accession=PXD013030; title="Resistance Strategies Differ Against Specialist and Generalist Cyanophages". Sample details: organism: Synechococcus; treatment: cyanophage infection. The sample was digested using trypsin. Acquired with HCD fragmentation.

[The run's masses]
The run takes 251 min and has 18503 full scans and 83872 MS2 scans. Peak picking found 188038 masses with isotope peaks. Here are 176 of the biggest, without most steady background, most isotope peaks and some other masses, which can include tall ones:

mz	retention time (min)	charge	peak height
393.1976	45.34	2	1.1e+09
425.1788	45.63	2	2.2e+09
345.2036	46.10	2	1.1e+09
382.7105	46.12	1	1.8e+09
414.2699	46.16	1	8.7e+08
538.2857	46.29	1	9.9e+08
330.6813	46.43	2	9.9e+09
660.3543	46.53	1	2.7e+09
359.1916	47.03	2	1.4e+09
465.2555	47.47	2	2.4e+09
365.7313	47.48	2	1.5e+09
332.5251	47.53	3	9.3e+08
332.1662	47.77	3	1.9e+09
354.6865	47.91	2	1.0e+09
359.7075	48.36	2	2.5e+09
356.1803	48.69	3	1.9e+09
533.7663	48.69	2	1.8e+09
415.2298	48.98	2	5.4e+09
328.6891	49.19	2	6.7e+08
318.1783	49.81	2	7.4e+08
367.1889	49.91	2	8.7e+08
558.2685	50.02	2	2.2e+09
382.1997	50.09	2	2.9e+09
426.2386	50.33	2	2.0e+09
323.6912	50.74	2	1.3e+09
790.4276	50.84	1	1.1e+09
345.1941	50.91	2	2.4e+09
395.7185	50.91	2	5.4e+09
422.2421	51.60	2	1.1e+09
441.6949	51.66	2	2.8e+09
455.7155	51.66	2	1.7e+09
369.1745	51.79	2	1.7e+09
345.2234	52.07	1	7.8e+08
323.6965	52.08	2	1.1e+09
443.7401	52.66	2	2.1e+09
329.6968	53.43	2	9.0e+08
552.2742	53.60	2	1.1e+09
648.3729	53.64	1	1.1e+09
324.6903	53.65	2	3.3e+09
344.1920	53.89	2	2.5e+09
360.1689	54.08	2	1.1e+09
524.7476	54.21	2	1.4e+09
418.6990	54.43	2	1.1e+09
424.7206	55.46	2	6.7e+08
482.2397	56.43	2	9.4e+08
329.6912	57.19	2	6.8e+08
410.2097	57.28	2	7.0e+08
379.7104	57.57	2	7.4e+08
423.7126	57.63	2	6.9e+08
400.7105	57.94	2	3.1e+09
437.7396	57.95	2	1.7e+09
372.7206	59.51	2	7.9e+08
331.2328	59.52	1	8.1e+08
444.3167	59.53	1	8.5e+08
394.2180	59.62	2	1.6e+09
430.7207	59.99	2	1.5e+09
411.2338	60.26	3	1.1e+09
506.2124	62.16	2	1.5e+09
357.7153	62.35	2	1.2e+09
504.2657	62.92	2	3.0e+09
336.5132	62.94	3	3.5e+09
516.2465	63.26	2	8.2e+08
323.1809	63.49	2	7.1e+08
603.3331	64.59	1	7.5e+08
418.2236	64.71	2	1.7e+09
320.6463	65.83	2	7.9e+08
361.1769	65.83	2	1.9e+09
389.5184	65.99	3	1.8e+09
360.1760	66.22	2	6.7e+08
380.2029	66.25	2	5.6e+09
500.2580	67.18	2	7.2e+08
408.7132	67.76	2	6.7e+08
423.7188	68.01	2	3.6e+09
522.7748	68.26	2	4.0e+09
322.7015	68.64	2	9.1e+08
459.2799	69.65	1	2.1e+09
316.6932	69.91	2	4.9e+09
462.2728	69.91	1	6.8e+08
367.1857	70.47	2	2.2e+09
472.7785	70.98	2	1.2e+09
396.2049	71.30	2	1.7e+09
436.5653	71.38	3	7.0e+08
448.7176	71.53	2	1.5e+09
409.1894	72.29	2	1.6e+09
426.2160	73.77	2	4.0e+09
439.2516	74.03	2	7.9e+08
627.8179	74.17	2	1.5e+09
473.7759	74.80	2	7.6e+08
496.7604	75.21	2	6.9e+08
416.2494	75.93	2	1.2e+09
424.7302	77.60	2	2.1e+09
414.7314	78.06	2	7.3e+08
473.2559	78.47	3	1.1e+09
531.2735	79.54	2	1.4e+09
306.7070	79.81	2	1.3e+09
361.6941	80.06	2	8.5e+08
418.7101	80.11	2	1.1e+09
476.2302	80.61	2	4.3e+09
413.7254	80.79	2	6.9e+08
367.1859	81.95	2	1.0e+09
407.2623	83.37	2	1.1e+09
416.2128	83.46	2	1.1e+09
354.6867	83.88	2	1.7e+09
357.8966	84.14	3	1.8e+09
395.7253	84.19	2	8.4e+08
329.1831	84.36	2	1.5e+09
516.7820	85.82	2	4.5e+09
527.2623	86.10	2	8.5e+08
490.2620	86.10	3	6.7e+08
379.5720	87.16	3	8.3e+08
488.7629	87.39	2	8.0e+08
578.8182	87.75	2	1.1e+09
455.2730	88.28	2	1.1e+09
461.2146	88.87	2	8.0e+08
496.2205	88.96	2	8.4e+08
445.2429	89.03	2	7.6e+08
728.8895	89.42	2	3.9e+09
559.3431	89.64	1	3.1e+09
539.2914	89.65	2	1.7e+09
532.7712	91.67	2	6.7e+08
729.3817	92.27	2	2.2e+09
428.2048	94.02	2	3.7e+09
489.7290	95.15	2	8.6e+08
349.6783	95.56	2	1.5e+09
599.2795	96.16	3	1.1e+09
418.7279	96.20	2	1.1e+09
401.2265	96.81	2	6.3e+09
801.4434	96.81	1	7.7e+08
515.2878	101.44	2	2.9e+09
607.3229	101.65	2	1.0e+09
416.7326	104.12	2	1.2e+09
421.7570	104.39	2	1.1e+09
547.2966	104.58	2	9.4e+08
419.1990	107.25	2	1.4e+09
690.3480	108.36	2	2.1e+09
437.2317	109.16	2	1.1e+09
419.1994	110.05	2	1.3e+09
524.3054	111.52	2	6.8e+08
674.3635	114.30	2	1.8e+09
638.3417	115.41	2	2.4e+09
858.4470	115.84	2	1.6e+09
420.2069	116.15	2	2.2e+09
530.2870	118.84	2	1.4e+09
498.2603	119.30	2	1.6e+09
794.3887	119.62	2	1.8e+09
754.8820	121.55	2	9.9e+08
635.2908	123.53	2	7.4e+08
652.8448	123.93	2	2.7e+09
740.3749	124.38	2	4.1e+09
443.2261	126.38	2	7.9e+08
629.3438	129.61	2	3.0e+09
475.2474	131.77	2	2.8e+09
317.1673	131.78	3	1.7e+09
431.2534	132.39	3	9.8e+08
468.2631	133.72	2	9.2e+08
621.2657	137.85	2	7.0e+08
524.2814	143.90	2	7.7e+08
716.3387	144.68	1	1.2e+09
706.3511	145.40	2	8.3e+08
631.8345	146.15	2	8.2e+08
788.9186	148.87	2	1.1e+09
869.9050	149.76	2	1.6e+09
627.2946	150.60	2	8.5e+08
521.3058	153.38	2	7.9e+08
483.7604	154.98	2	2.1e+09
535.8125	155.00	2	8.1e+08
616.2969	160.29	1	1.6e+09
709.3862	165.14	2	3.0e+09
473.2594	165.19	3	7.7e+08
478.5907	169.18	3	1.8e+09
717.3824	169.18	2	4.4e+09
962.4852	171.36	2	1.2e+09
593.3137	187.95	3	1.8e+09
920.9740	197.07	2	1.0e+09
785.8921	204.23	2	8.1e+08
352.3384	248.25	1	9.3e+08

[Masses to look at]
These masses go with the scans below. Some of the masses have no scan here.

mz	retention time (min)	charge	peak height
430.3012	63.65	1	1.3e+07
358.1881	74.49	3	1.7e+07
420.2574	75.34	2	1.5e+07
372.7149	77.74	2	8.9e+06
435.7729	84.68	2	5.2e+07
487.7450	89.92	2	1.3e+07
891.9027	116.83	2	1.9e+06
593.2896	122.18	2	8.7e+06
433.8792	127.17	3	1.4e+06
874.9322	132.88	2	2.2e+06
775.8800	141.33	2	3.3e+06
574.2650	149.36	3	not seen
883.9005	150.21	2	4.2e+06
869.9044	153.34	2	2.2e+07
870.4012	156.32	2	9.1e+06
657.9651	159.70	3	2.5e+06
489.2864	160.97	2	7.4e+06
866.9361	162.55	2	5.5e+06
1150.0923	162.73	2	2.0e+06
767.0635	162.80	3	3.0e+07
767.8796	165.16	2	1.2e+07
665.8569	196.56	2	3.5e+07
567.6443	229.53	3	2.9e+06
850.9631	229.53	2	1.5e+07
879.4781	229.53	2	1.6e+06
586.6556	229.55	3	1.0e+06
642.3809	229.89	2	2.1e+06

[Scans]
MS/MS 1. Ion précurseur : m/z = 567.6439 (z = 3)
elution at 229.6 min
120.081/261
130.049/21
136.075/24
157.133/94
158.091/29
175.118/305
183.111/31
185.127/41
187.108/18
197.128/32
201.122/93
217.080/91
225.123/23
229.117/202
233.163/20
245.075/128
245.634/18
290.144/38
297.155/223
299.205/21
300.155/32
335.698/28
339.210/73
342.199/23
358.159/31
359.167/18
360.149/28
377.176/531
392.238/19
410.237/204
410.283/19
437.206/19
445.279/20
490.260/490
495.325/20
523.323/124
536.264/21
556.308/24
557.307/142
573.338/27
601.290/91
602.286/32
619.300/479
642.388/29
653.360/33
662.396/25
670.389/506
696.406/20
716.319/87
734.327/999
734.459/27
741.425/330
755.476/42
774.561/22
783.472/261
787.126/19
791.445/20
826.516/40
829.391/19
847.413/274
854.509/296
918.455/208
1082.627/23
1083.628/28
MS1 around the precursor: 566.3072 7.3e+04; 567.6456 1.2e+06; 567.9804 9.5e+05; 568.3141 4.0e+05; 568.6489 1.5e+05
Matched peaks: y1 at 175.118; y2 at 290.144; y3 at 377.176; y4 at 490.260; y4(2+) at 245.634; y5 at 619.300; y6 at 734.327; y7 at 847.413; y8 at 918.455; b4 at 410.237; b5 at 523.323; b6 at 670.389; b7 at 783.472; b8 at 854.509; b10 at 1082.627; y1-NH3 at 158.091; y3-H2O at 359.167; y3-NH3 at 360.149; y5-H2O at 601.290; y6-H2O at 716.319; b6-NH3 at 653.360; a5 at 495.325; a7 at 755.476; a8 at 826.516; int(LA-CO) at 157.133; int(LS-H2O) at 183.111; int(LA) at 185.127; int(LS) at 201.122; int(DE-CO) at 217.080; int(LD) at 229.117; int(DE) at 245.075; int(PAQ) at 297.155; int(ALD) at 300.155; int(LDE) at 358.159; int(LFLA) at 445.279; int(PAQLF) at 557.307; immonium F at 120.081; b10 isotope at 1083.628
Assignment: IPAQLFLALDELSDR
Probability: 0.98
Lower-ranked matches: none in contention

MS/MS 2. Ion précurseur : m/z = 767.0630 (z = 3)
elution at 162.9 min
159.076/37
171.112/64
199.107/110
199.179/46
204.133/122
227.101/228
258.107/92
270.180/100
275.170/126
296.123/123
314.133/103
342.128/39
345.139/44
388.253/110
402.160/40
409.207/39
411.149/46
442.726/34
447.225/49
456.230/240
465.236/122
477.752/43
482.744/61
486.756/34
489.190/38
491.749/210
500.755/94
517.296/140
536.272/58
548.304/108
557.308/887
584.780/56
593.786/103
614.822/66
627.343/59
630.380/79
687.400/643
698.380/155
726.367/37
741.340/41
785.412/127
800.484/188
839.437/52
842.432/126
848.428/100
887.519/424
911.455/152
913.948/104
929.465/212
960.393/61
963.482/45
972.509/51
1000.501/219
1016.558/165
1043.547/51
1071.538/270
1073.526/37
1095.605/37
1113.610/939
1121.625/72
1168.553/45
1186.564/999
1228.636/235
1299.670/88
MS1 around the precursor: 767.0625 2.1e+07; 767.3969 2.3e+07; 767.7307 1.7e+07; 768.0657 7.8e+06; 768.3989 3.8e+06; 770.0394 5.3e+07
Matched peaks: y2 at 204.133; y3 at 275.170; y4 at 388.253; y5 at 517.296; y6 at 630.380; y7 at 687.400; y8 at 800.484; y9 at 887.519; y10 at 1016.558; y11 at 1113.610; y11(2+) at 557.308; y12 at 1228.636; y12(2+) at 614.822; y13 at 1299.670; b5 at 627.343; b6 at 698.380; b7 at 785.412; b8 at 842.432; b9 at 929.465; b9(2+) at 465.236; b10 at 1000.501; b10(2+) at 500.755; b11 at 1071.538; b11(2+) at 536.272; b12 at 1186.564; b12(2+) at 593.786; y11-H2O at 1095.605; y11-H2O(2+) at 548.304; b9-H2O at 911.455; b9-H2O(2+) at 456.230; b10-H2O(2+) at 491.749; b12-H2O at 1168.553; b12-H2O(2+) at 584.780; b15-H2O(2+) at 741.340; a2 at 199.179; a10 at 972.509; a11 at 1043.547; int(AS) at 159.076; int(IG) at 171.112; int(PE-CO) at 199.107; int(PE) at 227.101; int(AAD) at 258.107; int(PES-H2O) at 296.123; int(PES) at 314.133; int(DPE) at 342.128; int(EASG) at 345.139
Assignment: LIRDEASGSAADPESIGIELAGK
Probability: 0.99
Lower-ranked matches: none in contention

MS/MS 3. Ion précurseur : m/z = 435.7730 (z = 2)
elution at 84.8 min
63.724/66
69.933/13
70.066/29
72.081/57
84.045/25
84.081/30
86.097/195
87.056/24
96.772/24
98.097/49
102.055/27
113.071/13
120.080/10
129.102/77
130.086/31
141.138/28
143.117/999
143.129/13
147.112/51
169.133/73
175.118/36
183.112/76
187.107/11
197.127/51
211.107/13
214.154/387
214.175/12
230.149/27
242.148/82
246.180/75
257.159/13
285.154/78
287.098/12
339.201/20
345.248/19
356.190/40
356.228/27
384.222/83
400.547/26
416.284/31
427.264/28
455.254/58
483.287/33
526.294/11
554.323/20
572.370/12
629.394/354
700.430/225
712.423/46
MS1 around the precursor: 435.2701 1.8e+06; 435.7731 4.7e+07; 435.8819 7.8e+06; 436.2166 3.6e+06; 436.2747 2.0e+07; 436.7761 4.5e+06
Matched peaks: y1 at 147.112; y2 at 246.180; y3 at 345.248; y4 at 416.284; y6 at 572.370; y7 at 629.394; y8 at 700.430; b2 at 242.148; b4 at 356.190; b5 at 455.254; b6 at 526.294; y1-H2O at 129.102; y1-NH3 at 130.086; a1 at 143.117; a2 at 214.154; prec-NH3(2+) at 427.264; int(AGGV) at 285.154; immonium V at 72.081; immonium K-NH3 at 84.081; immonium L/I at 86.097
Assignment: (+57.02)-LAGGVAVVK
Probability: 0.90
Lower-ranked matches: none in contention

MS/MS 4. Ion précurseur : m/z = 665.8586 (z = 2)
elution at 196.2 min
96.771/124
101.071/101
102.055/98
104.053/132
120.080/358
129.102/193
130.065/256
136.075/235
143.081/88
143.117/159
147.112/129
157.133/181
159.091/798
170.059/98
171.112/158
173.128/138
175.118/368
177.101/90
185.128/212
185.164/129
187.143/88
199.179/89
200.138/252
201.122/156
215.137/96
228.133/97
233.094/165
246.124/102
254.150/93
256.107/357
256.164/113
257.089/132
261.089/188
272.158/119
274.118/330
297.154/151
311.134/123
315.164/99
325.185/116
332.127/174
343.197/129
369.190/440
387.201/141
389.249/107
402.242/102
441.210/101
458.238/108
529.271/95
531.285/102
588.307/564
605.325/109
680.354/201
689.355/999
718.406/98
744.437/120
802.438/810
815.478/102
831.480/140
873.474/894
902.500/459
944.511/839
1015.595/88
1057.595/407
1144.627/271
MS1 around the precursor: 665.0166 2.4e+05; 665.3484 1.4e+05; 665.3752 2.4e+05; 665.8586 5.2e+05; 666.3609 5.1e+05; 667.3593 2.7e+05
Matched peaks: y1 at 175.118; y3 at 402.242; y4 at 531.285; y5 at 588.307; y6 at 689.355; y7 at 802.438; y8 at 873.474; y9 at 944.511; y10 at 1057.595; y11 at 1144.627; b2 at 274.118; b3 at 387.201; b4 at 458.238; b5 at 529.271; b2-H2O at 256.107; b3-H2O at 369.190; a2 at 246.124; int(AA) at 143.081; int(LA-CO) at 157.133; int(SL-CO) at 173.128; int(LA) at 185.128; int(LT-CO) at 187.143; int(VQ-CO) at 200.138; int(SL) at 201.122; int(LT) at 215.137; int(VQ) at 228.133; int(SLA-H2O) at 254.150; int(LAA) at 256.164; int(SLA) at 272.158; int(SLAA) at 343.197; immonium Q at 101.071; immonium E at 102.055; immonium W at 159.091
Assignment: WSLAALTGEVQR
Probability: 0.99
Lower-ranked matches: none in contention

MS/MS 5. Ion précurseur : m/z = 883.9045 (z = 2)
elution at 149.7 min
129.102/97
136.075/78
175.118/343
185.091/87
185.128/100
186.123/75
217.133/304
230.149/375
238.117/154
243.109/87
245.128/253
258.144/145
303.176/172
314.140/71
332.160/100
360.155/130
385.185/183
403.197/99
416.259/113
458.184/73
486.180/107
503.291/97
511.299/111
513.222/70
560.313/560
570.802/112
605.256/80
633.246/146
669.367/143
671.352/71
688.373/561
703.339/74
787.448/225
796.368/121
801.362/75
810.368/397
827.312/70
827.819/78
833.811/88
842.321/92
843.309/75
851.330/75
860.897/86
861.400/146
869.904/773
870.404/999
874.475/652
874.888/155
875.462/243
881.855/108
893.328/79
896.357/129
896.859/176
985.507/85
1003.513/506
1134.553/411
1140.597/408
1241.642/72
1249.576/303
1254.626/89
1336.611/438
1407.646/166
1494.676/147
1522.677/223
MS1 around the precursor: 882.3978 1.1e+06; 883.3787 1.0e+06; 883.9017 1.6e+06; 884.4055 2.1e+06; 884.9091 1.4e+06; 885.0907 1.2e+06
Matched peaks: y1 at 175.118; y2 at 303.176; y3 at 416.259; y4 at 503.291; y5 at 560.313; y6 at 688.373; y8 at 874.475; y9 at 1003.513; y10 at 1134.553; y11 at 1249.576; y12 at 1336.611; y13 at 1407.646; y14 at 1522.677; y15(2+) at 810.368; b2 at 245.128; b3 at 360.155; b6 at 633.246; b8 at 893.328; y9-H2O at 985.507; y15-H2O(2+) at 801.362; a2 at 217.133; a3 at 332.160; a6 at 605.256; prec-H2O(2+) at 874.888; int(GSI) at 258.144; int(PS(+27.99)ASD) at 486.180
Assignment: FPS(+27.99)ASDMESVQGSIQR
Probability: 0.85
Lower-ranked matches: none in contention

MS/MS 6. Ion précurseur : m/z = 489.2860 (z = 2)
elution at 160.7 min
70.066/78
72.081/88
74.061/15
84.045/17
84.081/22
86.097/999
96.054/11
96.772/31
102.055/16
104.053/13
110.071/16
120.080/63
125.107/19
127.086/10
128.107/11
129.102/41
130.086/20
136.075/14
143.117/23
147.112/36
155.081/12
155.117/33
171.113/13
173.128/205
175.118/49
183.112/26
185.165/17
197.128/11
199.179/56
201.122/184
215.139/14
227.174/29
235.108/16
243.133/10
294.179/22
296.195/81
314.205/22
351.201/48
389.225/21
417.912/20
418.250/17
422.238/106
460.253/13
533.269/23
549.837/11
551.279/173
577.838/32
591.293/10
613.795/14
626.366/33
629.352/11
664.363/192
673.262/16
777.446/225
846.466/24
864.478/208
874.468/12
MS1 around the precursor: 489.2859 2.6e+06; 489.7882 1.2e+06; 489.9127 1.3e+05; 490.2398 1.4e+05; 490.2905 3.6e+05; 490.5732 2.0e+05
Matched peaks: y1 at 147.112; y2 at 294.179; y3 at 351.201; y4 at 422.238; y5 at 551.279; y6 at 664.363; y7 at 777.446; y7(2+) at 389.225; y8 at 864.478; b2 at 201.122; b3 at 314.205; y1-H2O at 129.102; y1-NH3 at 130.086; y5-H2O at 533.269; y8-H2O at 846.466; b2-H2O at 183.112; b3-H2O at 296.195; a2 at 173.128; int(LI-CO) at 199.179; int(IE-CO) at 215.139; int(LI) at 227.174; int(IE) at 243.133; immonium E-H2O at 84.045; immonium K-NH3 at 84.081; immonium L/I at 86.097; immonium E at 102.055; immonium F at 120.080
Assignment: LSLIEAGFK
Probability: 0.99
Lower-ranked matches: none in contention

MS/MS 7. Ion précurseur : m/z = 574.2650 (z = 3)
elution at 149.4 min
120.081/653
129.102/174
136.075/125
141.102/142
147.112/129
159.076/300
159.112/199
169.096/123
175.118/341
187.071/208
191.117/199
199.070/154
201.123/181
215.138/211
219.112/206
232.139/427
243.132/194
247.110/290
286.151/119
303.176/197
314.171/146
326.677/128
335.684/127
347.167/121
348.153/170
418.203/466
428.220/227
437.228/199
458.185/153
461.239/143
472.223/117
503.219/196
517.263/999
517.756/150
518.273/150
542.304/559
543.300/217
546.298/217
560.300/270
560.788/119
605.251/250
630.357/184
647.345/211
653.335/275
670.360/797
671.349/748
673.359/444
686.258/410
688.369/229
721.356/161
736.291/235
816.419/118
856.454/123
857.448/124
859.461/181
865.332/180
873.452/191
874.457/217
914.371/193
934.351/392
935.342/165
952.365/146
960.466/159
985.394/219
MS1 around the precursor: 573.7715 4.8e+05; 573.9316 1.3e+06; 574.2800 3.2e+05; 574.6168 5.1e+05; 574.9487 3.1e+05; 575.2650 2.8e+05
Matched peaks: y1 at 175.118; y2 at 303.176; y5 at 542.304; y6 at 670.360; y6(2+) at 335.684; y8 at 856.454; b6 at 605.251; b7 at 736.291; b8 at 865.332; b9 at 952.365; y2-NH3 at 286.151; y6-NH3 at 653.335; y6-H2O(2+) at 326.677; b5-H2O at 472.223; b9-H2O at 934.351; int(PSASD) at 458.185; immonium F at 120.081
Assignment: FPSASDMESVQGS(-18.01)IQR
Probability: 0.85
Lower-ranked matches: none in contention

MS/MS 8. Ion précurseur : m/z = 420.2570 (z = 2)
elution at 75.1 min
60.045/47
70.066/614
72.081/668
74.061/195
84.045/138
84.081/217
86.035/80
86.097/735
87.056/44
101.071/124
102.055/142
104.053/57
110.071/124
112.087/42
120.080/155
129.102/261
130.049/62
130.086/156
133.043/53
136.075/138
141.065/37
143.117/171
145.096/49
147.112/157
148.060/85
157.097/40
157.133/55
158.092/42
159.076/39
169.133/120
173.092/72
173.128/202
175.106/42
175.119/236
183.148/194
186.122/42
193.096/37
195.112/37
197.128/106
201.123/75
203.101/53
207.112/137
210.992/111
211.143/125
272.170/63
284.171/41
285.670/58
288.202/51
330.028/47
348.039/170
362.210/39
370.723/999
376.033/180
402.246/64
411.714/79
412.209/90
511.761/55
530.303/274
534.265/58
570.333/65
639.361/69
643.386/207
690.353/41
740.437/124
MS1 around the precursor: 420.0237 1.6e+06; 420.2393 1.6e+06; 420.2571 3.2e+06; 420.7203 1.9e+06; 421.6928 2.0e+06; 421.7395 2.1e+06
Matched peaks: nothing assigned
Assignment: unknown

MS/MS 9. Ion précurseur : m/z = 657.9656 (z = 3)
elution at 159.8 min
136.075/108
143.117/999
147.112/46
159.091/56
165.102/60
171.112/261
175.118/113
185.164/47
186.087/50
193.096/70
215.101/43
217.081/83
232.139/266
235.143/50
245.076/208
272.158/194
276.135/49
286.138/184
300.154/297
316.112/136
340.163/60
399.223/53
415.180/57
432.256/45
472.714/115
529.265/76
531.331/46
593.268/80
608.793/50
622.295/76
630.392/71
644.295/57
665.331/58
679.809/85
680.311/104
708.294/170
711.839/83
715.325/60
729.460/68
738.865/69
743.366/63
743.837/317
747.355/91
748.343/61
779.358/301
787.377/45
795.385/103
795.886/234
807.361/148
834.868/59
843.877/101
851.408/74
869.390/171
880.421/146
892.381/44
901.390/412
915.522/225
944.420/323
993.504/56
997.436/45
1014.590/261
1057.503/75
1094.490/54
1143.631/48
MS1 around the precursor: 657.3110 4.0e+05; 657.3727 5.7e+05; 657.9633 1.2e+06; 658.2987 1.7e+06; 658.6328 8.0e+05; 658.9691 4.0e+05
Matched peaks: y1 at 175.118; y2 at 232.139; y5 at 593.268; y6 at 708.294; y7 at 807.361; y8 at 944.420; y8(2+) at 472.714; y9 at 1057.503; y10(2+) at 622.295; y11(2+) at 679.809; y12(2+) at 715.325; y13(2+) at 743.837; y14(2+) at 779.358; y15(2+) at 843.877; y16(2+) at 901.390; b2 at 171.112; b3 at 286.138; b4 at 415.180; y6-CH4SO at 644.295; y7-CH4SO at 743.366; y8-CH4SO at 880.421; y9-CH4SO at 993.504; y13-CH4SO(2+) at 711.839; y14-CH4SO(2+) at 747.355; y15-H2O(2+) at 834.868; y16-CH4SO(2+) at 869.390; y16-H2O(2+) at 892.381; a2 at 143.117; int(VD) at 215.101; int(DE-CO) at 217.081; int(DE) at 245.076; int(DEA) at 316.112; immonium W at 159.091; y11(2+) isotope at 680.311
Assignment: AVDEAGADWIHVDVM(+15.99)DGR
Probability: 0.99
Lower-ranked matches: none in contention

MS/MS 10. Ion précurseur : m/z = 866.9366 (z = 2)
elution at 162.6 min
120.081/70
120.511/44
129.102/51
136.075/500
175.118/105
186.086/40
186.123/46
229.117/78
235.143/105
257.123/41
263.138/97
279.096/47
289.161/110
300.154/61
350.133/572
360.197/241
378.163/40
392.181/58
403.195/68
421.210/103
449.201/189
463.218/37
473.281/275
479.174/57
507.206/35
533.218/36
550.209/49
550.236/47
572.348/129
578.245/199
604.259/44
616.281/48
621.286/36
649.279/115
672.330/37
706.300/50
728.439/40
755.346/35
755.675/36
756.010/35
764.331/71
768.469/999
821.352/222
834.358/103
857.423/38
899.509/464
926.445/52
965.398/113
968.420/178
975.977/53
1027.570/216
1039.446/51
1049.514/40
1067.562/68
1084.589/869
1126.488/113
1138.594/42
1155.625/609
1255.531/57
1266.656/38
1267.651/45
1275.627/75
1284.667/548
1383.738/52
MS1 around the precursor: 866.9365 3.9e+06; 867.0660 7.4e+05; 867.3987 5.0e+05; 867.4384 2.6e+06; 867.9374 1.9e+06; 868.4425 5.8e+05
Matched peaks: y1 at 175.118; y2 at 289.161; y3 at 360.197; y4 at 473.281; y5 at 572.348; y7 at 768.469; y8 at 899.509; y9 at 1027.570; y10 at 1084.589; y11 at 1155.625; y12 at 1284.667; y13 at 1383.738; b3 at 350.133; b4 at 449.201; b5 at 578.245; b6 at 649.279; b7 at 706.300; b8 at 834.358; b9 at 965.398; y10-NH3 at 1067.562; y11-NH3 at 1138.594; y12-H2O at 1266.656; y12-NH3 at 1267.651; a6 at 621.286; int(GQ) at 186.086; int(VE) at 229.117; int(YV-CO) at 235.143; int(AGQ) at 257.123; int(YV) at 263.138; int(DY) at 279.096; int(VEA) at 300.154; int(DYV) at 378.163; int(YVE) at 392.181; int(YVEA) at 463.218; int(DYVE) at 507.206; immonium Y at 136.075
Assignment: ADYVEAGQMPVVLANR
Probability: 0.99
Lower-ranked matches: none in contention

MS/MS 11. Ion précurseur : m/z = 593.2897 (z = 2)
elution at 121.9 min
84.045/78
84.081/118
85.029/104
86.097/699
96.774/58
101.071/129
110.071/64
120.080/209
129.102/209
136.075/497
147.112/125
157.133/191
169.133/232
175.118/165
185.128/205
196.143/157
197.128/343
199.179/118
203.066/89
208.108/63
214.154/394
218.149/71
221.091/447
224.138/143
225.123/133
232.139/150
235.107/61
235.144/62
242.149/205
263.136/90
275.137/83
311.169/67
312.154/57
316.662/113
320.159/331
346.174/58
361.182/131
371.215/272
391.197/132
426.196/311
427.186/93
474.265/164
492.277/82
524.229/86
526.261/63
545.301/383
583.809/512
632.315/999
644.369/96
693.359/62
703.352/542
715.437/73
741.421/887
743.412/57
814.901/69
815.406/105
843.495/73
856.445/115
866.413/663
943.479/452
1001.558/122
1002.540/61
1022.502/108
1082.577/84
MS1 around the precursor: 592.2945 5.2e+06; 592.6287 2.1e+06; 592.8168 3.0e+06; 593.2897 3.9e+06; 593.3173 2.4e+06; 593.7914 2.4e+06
Matched peaks: y1 at 175.118; y5 at 632.315; y5(2+) at 316.662; y6 at 703.352; y7 at 866.413; y9 at 1022.502; b2 at 221.091; b3 at 320.159; int(GVYA) at 391.197; immonium L/I at 86.097; immonium Y at 136.075
Assignment: YGVYAPIC(+57.02)SR
Probability: 0.99
Lower-ranked matches: none in contention

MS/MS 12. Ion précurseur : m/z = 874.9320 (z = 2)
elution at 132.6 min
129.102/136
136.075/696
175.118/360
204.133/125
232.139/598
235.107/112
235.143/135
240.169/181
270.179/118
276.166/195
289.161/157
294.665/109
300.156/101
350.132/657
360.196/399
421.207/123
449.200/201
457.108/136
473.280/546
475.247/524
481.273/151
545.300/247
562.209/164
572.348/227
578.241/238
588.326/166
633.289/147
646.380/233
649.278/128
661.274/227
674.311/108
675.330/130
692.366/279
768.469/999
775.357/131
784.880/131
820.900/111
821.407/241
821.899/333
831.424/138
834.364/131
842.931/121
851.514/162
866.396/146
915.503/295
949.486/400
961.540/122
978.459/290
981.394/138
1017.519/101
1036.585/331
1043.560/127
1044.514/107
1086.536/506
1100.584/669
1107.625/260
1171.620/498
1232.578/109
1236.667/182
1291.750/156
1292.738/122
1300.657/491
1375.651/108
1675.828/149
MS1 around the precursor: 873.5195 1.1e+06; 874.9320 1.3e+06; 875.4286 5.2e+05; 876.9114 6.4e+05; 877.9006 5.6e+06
Relative to scan 10, this peptide measures about 15.99 Da heavier. Recurring here: that scan's b6, b8, y1, y2, y3, y4, y5 and y7. Moved by the same mass: that scan's b9 to 981.394, y8 to 915.503, y9 to 1043.560, y10 to 1100.584, y11 to 1171.620.
Matched peaks: y1 at 175.118; y2 at 289.161; y3 at 360.196; y4 at 473.280; y5 at 572.348; y7 at 768.469; y8 at 915.503; y9 at 1043.560; y10 at 1100.584; y11 at 1171.620; y12 at 1300.657; b3 at 350.132; b4 at 449.200; b5 at 578.241; b6 at 649.278; b8 at 834.364; b9 at 981.394; y10-CH4SO at 1036.585; y11-CH4SO at 1107.625; y12-CH4SO at 1236.667; a4 at 421.207; prec-CH4SO(2+) at 842.931; int(VEA) at 300.156; immonium Y at 136.075
Assignment: ADYVEAGQM(+15.99)PVVLANR
Probability: 0.99
Lower-ranked matches: none in contention

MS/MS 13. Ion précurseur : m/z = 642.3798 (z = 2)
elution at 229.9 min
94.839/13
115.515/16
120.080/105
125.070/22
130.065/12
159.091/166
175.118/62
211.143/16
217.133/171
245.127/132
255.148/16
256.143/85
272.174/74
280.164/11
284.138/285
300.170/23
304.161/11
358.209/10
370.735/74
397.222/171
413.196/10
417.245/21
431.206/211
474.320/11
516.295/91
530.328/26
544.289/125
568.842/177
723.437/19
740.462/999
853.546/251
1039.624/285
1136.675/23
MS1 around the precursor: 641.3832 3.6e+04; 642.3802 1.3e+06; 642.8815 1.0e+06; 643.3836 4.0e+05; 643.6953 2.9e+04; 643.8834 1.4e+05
Matched peaks: y1 at 175.118; y2 at 304.161; y3 at 417.245; y4 at 530.328; y6 at 740.462; y6(2+) at 370.735; y7 at 853.546; y8 at 1039.624; y9 at 1136.675; y9(2+) at 568.842; b2 at 245.127; b3 at 431.206; b4 at 544.289; y6-NH3 at 723.437; b3-H2O at 413.196; a2 at 217.133; a4 at 516.295; int(LP) at 211.143; int(PW-CO) at 256.143; int(WL-CO) at 272.174; int(PW) at 284.138; int(WL) at 300.170; int(PWL) at 397.222; immonium F at 120.080; immonium W at 159.091
Assignment: FPWLPLLLER
Probability: 0.99
Lower-ranked matches: none in contention

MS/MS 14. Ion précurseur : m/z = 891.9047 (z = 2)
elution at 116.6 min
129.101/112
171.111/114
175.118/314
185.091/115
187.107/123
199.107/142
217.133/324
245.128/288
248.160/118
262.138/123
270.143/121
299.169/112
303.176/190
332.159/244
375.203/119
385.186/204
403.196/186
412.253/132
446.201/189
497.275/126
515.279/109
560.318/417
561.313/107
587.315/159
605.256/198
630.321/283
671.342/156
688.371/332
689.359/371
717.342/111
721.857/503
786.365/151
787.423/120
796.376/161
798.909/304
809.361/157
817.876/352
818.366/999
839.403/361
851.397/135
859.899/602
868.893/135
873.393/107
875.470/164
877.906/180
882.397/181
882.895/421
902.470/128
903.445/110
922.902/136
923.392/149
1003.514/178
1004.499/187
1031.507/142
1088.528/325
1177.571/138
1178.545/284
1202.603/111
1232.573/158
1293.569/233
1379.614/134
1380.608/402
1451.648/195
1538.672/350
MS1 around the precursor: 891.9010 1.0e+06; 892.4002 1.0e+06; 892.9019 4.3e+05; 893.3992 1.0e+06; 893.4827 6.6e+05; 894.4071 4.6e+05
Against scan 5, the neutral mass is about 16.00 Da heavier. Shared peaks include scan 5's b2, y1, y2, y5 and y6. Shifted by that mass, divided by the ion's charge: that scan's y14 to 1538.672, y15(2+) to 818.366.
Matched peaks: y1 at 175.118; y2 at 303.176; y5 at 560.318; y6 at 688.371; y8 at 902.470; y9 at 1031.507; y10 at 1178.545; y11 at 1293.569; y12 at 1380.608; y13 at 1451.648; y14 at 1538.672; y15(2+) at 818.366; b2 at 245.128; b3 at 332.159; b4 at 403.196; b6 at 605.256; y6-NH3 at 671.342; y15-CH4SO(2+) at 786.365; y15-H2O(2+) at 809.361; b4-H2O at 385.186; a2 at 217.133; a4 at 375.203; prec-CH4SO(2+) at 859.899; prec-H2O(2+) at 882.895; int(PS) at 185.091
Assignment: FPSASDM(+15.99)ES(+27.99)VQGSIQR
Probability: 0.90
Lower-ranked matches: none in contention

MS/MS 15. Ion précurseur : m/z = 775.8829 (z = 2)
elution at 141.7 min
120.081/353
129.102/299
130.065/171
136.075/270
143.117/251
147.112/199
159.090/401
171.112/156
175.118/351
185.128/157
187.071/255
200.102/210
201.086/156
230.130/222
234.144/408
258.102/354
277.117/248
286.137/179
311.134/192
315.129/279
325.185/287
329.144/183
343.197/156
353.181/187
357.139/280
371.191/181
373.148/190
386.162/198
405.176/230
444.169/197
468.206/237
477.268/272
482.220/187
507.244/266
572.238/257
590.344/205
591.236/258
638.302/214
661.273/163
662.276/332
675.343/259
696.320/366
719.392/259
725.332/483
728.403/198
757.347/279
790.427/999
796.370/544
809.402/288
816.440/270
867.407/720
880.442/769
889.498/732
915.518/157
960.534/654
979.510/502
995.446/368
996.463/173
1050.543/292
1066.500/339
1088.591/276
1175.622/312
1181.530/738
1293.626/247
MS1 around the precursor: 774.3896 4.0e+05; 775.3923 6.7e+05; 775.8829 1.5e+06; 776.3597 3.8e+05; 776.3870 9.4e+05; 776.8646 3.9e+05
Matched peaks: y1 at 147.112; y2 at 234.144; y5 at 477.268; y6 at 590.344; y7 at 719.392; y8 at 790.427; y9 at 889.498; y10 at 960.534; y11 at 1088.591; y12 at 1175.622; b2 at 187.071; b7 at 661.273; y1-H2O at 129.102; b4-H2O at 357.139; b5-H2O at 444.169; int(AVAE) at 371.191; b7 isotope at 662.276
Assignment: ADSTSQAVAELSGVSK via the M+1 peak
Probability: 0.85
Lower-ranked matches: none in contention

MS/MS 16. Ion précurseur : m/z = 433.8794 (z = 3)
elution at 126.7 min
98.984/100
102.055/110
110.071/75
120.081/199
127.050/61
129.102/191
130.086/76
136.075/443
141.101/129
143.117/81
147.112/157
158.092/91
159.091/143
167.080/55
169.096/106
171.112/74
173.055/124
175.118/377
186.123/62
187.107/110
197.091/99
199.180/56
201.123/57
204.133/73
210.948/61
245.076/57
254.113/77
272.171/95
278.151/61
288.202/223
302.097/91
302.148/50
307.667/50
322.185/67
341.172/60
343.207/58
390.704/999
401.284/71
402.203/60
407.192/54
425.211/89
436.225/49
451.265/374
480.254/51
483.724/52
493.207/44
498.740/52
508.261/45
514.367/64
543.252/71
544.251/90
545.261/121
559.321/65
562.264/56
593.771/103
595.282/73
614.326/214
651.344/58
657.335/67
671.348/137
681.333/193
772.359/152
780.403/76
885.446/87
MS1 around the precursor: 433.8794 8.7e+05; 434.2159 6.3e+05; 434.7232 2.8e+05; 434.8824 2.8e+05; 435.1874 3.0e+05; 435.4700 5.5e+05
Matched peaks: y1 at 147.112; y2 at 278.151; y3 at 407.192; y4 at 544.251; y5 at 657.335; y6 at 772.359; y7 at 885.446; y10(2+) at 593.771; b2 at 171.112; y1-H2O at 129.102; y1-NH3 at 130.086; y8-H2O(2+) at 498.740; a2 at 143.117; immonium E at 102.055; immonium H at 110.071
Assignment: LGDELDLHEMK
Probability: 0.90
Lower-ranked matches: none in contention

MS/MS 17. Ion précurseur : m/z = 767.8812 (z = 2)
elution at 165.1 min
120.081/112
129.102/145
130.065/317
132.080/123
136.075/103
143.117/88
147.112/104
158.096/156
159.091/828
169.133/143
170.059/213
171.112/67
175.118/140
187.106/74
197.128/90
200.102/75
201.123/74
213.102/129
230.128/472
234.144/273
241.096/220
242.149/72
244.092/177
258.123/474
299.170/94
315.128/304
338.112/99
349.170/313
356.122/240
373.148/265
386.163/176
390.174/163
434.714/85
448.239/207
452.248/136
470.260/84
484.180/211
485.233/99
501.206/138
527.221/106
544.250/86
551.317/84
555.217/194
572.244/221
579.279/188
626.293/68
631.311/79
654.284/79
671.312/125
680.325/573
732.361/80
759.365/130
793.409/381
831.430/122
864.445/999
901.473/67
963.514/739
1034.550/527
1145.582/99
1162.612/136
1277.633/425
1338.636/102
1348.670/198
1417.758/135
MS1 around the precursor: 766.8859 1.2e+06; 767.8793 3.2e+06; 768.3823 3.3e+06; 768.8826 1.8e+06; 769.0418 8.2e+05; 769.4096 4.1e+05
Matched peaks: y1 at 147.112; y2 at 234.144; y3 at 349.170; y4 at 448.239; y5 at 579.279; y6 at 680.325; y7 at 793.409; y8 at 864.445; y9 at 963.514; y10 at 1034.550; y11 at 1162.612; y12 at 1277.633; y13 at 1348.670; b2 at 258.123; b3 at 373.148; b4 at 501.206; b5 at 572.244; b6 at 671.312; y1-H2O at 129.102; y11-NH3 at 1145.582; b4-NH3 at 484.180; b5-NH3 at 555.217; b6-NH3 at 654.284; a2 at 230.128; a5 at 544.250; prec-NH3(2+) at 759.365; int(AV-CO) at 143.117; int(AV) at 171.112; int(QA) at 200.102; int(AVA) at 242.149; int(DQ) at 244.092; int(QAV) at 299.170; int(ADQ) at 315.128; int(ADQA) at 386.163; immonium W at 159.091
Assignment: WADQAVAITMVDSK
Probability: 0.99
Lower-ranked matches: none in contention

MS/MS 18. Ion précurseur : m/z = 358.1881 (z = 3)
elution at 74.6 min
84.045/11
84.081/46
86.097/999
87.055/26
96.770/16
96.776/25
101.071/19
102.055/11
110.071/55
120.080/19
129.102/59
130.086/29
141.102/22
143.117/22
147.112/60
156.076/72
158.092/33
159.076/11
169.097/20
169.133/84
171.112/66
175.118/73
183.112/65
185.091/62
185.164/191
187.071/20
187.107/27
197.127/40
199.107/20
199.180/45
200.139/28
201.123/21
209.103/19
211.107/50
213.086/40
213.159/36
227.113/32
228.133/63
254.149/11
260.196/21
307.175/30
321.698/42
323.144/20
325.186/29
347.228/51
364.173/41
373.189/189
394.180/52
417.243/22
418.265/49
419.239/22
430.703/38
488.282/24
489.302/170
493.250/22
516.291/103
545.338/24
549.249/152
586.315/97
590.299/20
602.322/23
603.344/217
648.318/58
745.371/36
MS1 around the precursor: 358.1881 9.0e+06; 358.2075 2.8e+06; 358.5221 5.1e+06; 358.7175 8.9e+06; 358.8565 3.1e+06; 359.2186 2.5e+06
Matched peaks: y1 at 156.076; y2 at 227.113; y3 at 364.173; y5 at 549.249; y6 at 648.318; y7 at 745.371; y7(2+) at 373.189; y8(2+) at 430.703; b2 at 213.159; y2-H2O at 209.103; a2 at 185.164; int(PV-CO) at 169.133; int(DP-CO) at 185.091; int(PV) at 197.127; int(DP) at 213.086; int(PVG) at 254.149; int(GQH) at 323.144; int(GQHA) at 394.180; int(PVGQHA) at 590.299; immonium Q-NH3 at 84.045; immonium L/I at 86.097; immonium Q at 101.071; immonium H at 110.071
Assignment: LVDPVGQHAH
Probability: 0.99
Lower-ranked matches: none in contention

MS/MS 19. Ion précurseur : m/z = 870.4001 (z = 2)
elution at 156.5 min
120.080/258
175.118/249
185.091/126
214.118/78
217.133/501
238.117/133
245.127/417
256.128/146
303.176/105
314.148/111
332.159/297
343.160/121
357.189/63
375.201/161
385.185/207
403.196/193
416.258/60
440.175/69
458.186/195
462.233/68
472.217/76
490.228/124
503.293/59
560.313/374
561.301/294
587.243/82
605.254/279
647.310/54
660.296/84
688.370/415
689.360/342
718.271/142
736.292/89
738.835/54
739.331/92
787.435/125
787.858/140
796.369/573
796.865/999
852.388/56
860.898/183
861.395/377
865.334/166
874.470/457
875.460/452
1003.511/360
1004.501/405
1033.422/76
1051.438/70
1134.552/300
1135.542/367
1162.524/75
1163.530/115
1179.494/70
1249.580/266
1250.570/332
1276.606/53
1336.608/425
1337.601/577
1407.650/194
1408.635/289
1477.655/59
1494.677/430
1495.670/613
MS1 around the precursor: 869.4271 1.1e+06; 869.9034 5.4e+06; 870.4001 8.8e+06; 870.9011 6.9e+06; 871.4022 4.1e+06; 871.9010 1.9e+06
Matched peaks: y1 at 175.118; y2 at 303.176; y3 at 416.258; y4 at 503.293; y5 at 560.313; y6 at 688.370; y7 at 787.435; y8 at 874.470; y9 at 1003.511; y10 at 1134.552; y11 at 1249.580; y12 at 1336.608; y13 at 1407.650; y14 at 1494.677; y15(2+) at 796.369; b2 at 245.127; b3 at 332.159; b4 at 403.196; b5 at 490.228; b6 at 605.254; b7 at 736.292; b8 at 865.334; b10 at 1051.438; b11 at 1179.494; y12-NH3(2+) at 660.296; y14-NH3 at 1477.655; y14-H2O(2+) at 738.835; y14-NH3(2+) at 739.331; y15-NH3(2+) at 787.858; b3-H2O at 314.148; b4-H2O at 385.185; b5-H2O at 472.217; b6-H2O at 587.243; b10-H2O at 1033.422; a2 at 217.133; a4 at 375.201; a5 at 462.233; prec-H2O(2+) at 860.898; prec-NH3(2+) at 861.395; int(PS) at 185.091; int(PSA-H2O) at 238.117; int(PSA) at 256.128; int(PSAS) at 343.160; int(PSASD) at 458.186; immonium F at 120.080; y15(2+) isotope at 796.865; y12 isotope at 1337.601; y14 isotope at 1495.670
Assignment: FPSASDMESVQGSIQR via the M+1 peak
Probability: 0.85
Lower-ranked matches: none in contention

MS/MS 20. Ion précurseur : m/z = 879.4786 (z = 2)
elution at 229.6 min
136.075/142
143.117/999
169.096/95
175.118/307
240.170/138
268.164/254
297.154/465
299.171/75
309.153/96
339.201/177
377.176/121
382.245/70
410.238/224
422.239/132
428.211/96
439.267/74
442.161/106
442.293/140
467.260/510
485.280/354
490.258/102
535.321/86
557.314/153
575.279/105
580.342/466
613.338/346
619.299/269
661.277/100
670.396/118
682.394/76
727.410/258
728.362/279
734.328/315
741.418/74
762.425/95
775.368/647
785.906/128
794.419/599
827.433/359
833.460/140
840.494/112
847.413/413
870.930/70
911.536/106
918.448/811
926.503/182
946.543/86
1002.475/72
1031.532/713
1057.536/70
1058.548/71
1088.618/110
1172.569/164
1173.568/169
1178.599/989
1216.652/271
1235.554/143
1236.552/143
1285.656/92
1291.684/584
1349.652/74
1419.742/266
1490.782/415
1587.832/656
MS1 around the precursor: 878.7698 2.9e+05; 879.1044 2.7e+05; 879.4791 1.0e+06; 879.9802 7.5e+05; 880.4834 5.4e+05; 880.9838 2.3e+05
Against scan 1, the neutral mass is about 57.03 Da heavier. The peaks in common include that scan's y1, y3, y4, y5, y6, y7 and y8. Shifted by that mass: that scan's b4 to 467.260, b5 to 580.342, b6 to 727.410, b7 to 840.494, b8 to 911.536.
Matched peaks: y1 at 175.118; y3 at 377.176; y4 at 490.258; y5 at 619.299; y6 at 734.328; y7 at 847.413; y8 at 918.448; y9 at 1031.532; y10 at 1178.599; y11 at 1291.684; y12 at 1419.742; y13 at 1490.782; y14 at 1587.832; y14(2+) at 794.419; b2 at 268.164; b3 at 339.201; b4 at 467.260; b5 at 580.342; b6 at 727.410; b7 at 840.494; b8 at 911.536; y14-NH3(2+) at 785.906; a1 at 143.117; a2 at 240.170; a4 at 439.267; int(PA) at 169.096; int(PAQ) at 297.154; int(PAQL) at 410.238
Assignment: (+57.02)-IPAQLFLALDELSDR
Probability: 0.85
Lower-ranked matches: none in contention

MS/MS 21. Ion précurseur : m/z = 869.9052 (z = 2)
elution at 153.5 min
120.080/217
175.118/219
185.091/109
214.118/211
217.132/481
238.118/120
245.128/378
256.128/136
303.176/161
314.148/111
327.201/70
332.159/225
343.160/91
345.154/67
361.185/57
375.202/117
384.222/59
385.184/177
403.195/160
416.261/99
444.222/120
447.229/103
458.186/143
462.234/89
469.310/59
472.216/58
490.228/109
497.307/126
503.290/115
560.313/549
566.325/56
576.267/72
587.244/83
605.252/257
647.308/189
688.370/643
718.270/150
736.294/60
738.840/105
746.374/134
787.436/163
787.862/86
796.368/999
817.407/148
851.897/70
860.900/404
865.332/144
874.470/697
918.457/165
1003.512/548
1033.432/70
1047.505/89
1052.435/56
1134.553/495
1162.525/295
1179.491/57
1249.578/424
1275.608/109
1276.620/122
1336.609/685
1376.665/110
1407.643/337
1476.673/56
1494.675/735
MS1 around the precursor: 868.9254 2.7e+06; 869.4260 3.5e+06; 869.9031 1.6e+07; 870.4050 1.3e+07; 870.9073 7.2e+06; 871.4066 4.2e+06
Relative to scan 7, the neutral mass is about 18.02 Da heavier. Recurring here: that scan's b6, b7, b8, y1 and y2. Shifted by that mass: that scan's y5 to 560.313, y6 to 688.370, y8 to 874.470.
Matched peaks: y1 at 175.118; y2 at 303.176; y3 at 416.261; y4 at 503.290; y5 at 560.313; y6 at 688.370; y7 at 787.436; y8 at 874.470; y9 at 1003.512; y10 at 1134.553; y11 at 1249.578; y12 at 1336.609; y13 at 1407.643; y14 at 1494.675; y15(2+) at 796.368; b2 at 245.128; b3 at 332.159; b4 at 403.195; b5 at 490.228; b6 at 605.252; b7 at 736.294; b8 at 865.332; b11 at 1179.491; y14-H2O at 1476.673; y14-H2O(2+) at 738.840; y15-NH3(2+) at 787.862; b3-H2O at 314.148; b4-H2O at 385.184; b5-H2O at 472.216; b6-H2O at 587.244; b10-H2O at 1033.432; a2 at 217.132; a4 at 375.202; a5 at 462.234; prec-H2O(2+) at 860.900; int(PS) at 185.091; int(PSA-H2O) at 238.118; int(PSA) at 256.128; int(PSAS) at 343.160; int(PSASD) at 458.186; immonium F at 120.080
Assignment: FPSASDMESVQGSIQR
Probability: 0.99
Lower-ranked matches: none in contention

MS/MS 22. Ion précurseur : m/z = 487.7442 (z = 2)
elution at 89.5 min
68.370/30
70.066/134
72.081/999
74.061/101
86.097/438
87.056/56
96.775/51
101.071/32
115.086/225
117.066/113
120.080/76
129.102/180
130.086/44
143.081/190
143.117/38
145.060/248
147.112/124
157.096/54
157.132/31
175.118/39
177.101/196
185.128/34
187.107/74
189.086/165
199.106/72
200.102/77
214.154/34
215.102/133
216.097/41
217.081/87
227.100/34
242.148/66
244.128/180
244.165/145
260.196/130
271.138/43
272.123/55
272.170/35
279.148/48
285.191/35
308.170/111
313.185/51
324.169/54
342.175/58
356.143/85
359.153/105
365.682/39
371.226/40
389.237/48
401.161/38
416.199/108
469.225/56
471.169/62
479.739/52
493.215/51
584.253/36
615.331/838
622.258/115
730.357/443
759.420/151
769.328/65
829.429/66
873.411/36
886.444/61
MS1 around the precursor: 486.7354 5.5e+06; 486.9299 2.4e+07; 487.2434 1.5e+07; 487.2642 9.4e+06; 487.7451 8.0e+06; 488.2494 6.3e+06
Matched peaks: y1 at 147.112; y2 at 260.196; y3 at 389.237; y5 at 615.331; y5(2+) at 308.170; y6 at 730.357; y6(2+) at 365.682; y7 at 829.429; y8 at 886.444; b2 at 145.060; b3 at 244.128; b4 at 359.153; y1-H2O at 129.102; y1-NH3 at 130.086; y3-H2O at 371.226; a2 at 117.066; int(GV) at 157.096; int(VD-CO) at 187.107; int(PE-CO) at 199.106; int(VD) at 215.102; int(PE) at 227.100; int(GVD) at 272.123; int(PEE) at 356.143; int(PEEL) at 469.225; int(DPEE) at 471.169; immonium P at 70.066; immonium V at 72.081; immonium L/I at 86.097
Assignment: SGVDPEELK via the M+1 peak
Probability: 0.99
Lower-ranked matches: none in contention

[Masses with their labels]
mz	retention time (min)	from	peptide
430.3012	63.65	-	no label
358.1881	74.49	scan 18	LVDPVGQHAH
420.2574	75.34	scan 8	no label
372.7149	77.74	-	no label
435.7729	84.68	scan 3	(+57.02)-LAGGVAVVK
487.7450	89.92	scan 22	SGVDPEELK via the M+1 peak
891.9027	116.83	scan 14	FPSASDM(+15.99)ES(+27.99)VQGSIQR
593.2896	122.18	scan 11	YGVYAPIC(+57.02)SR
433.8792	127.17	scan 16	LGDELDLHEMK
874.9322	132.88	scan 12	ADYVEAGQM(+15.99)PVVLANR
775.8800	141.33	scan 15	ADSTSQAVAELSGVSK via the M+1 peak
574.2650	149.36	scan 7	FPSASDMESVQGS(-18.01)IQR
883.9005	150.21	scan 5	FPS(+27.99)ASDMESVQGSIQR
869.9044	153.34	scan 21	FPSASDMESVQGSIQR
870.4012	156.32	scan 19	FPSASDMESVQGSIQR via the M+1 peak
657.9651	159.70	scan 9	AVDEAGADWIHVDVM(+15.99)DGR
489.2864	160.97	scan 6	LSLIEAGFK
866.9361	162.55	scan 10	ADYVEAGQMPVVLANR
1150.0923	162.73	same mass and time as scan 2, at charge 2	LIRDEASGSAADPESIGIELAGK
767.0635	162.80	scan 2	LIRDEASGSAADPESIGIELAGK
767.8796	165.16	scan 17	WADQAVAITMVDSK
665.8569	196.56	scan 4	WSLAALTGEVQR
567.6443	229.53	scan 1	IPAQLFLALDELSDR
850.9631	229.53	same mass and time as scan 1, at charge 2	IPAQLFLALDELSDR
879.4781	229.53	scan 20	(+57.02)-IPAQLFLALDELSDR
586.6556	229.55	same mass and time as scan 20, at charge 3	(+57.02)-IPAQLFLALDELSDR
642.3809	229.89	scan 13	FPWLPLLLER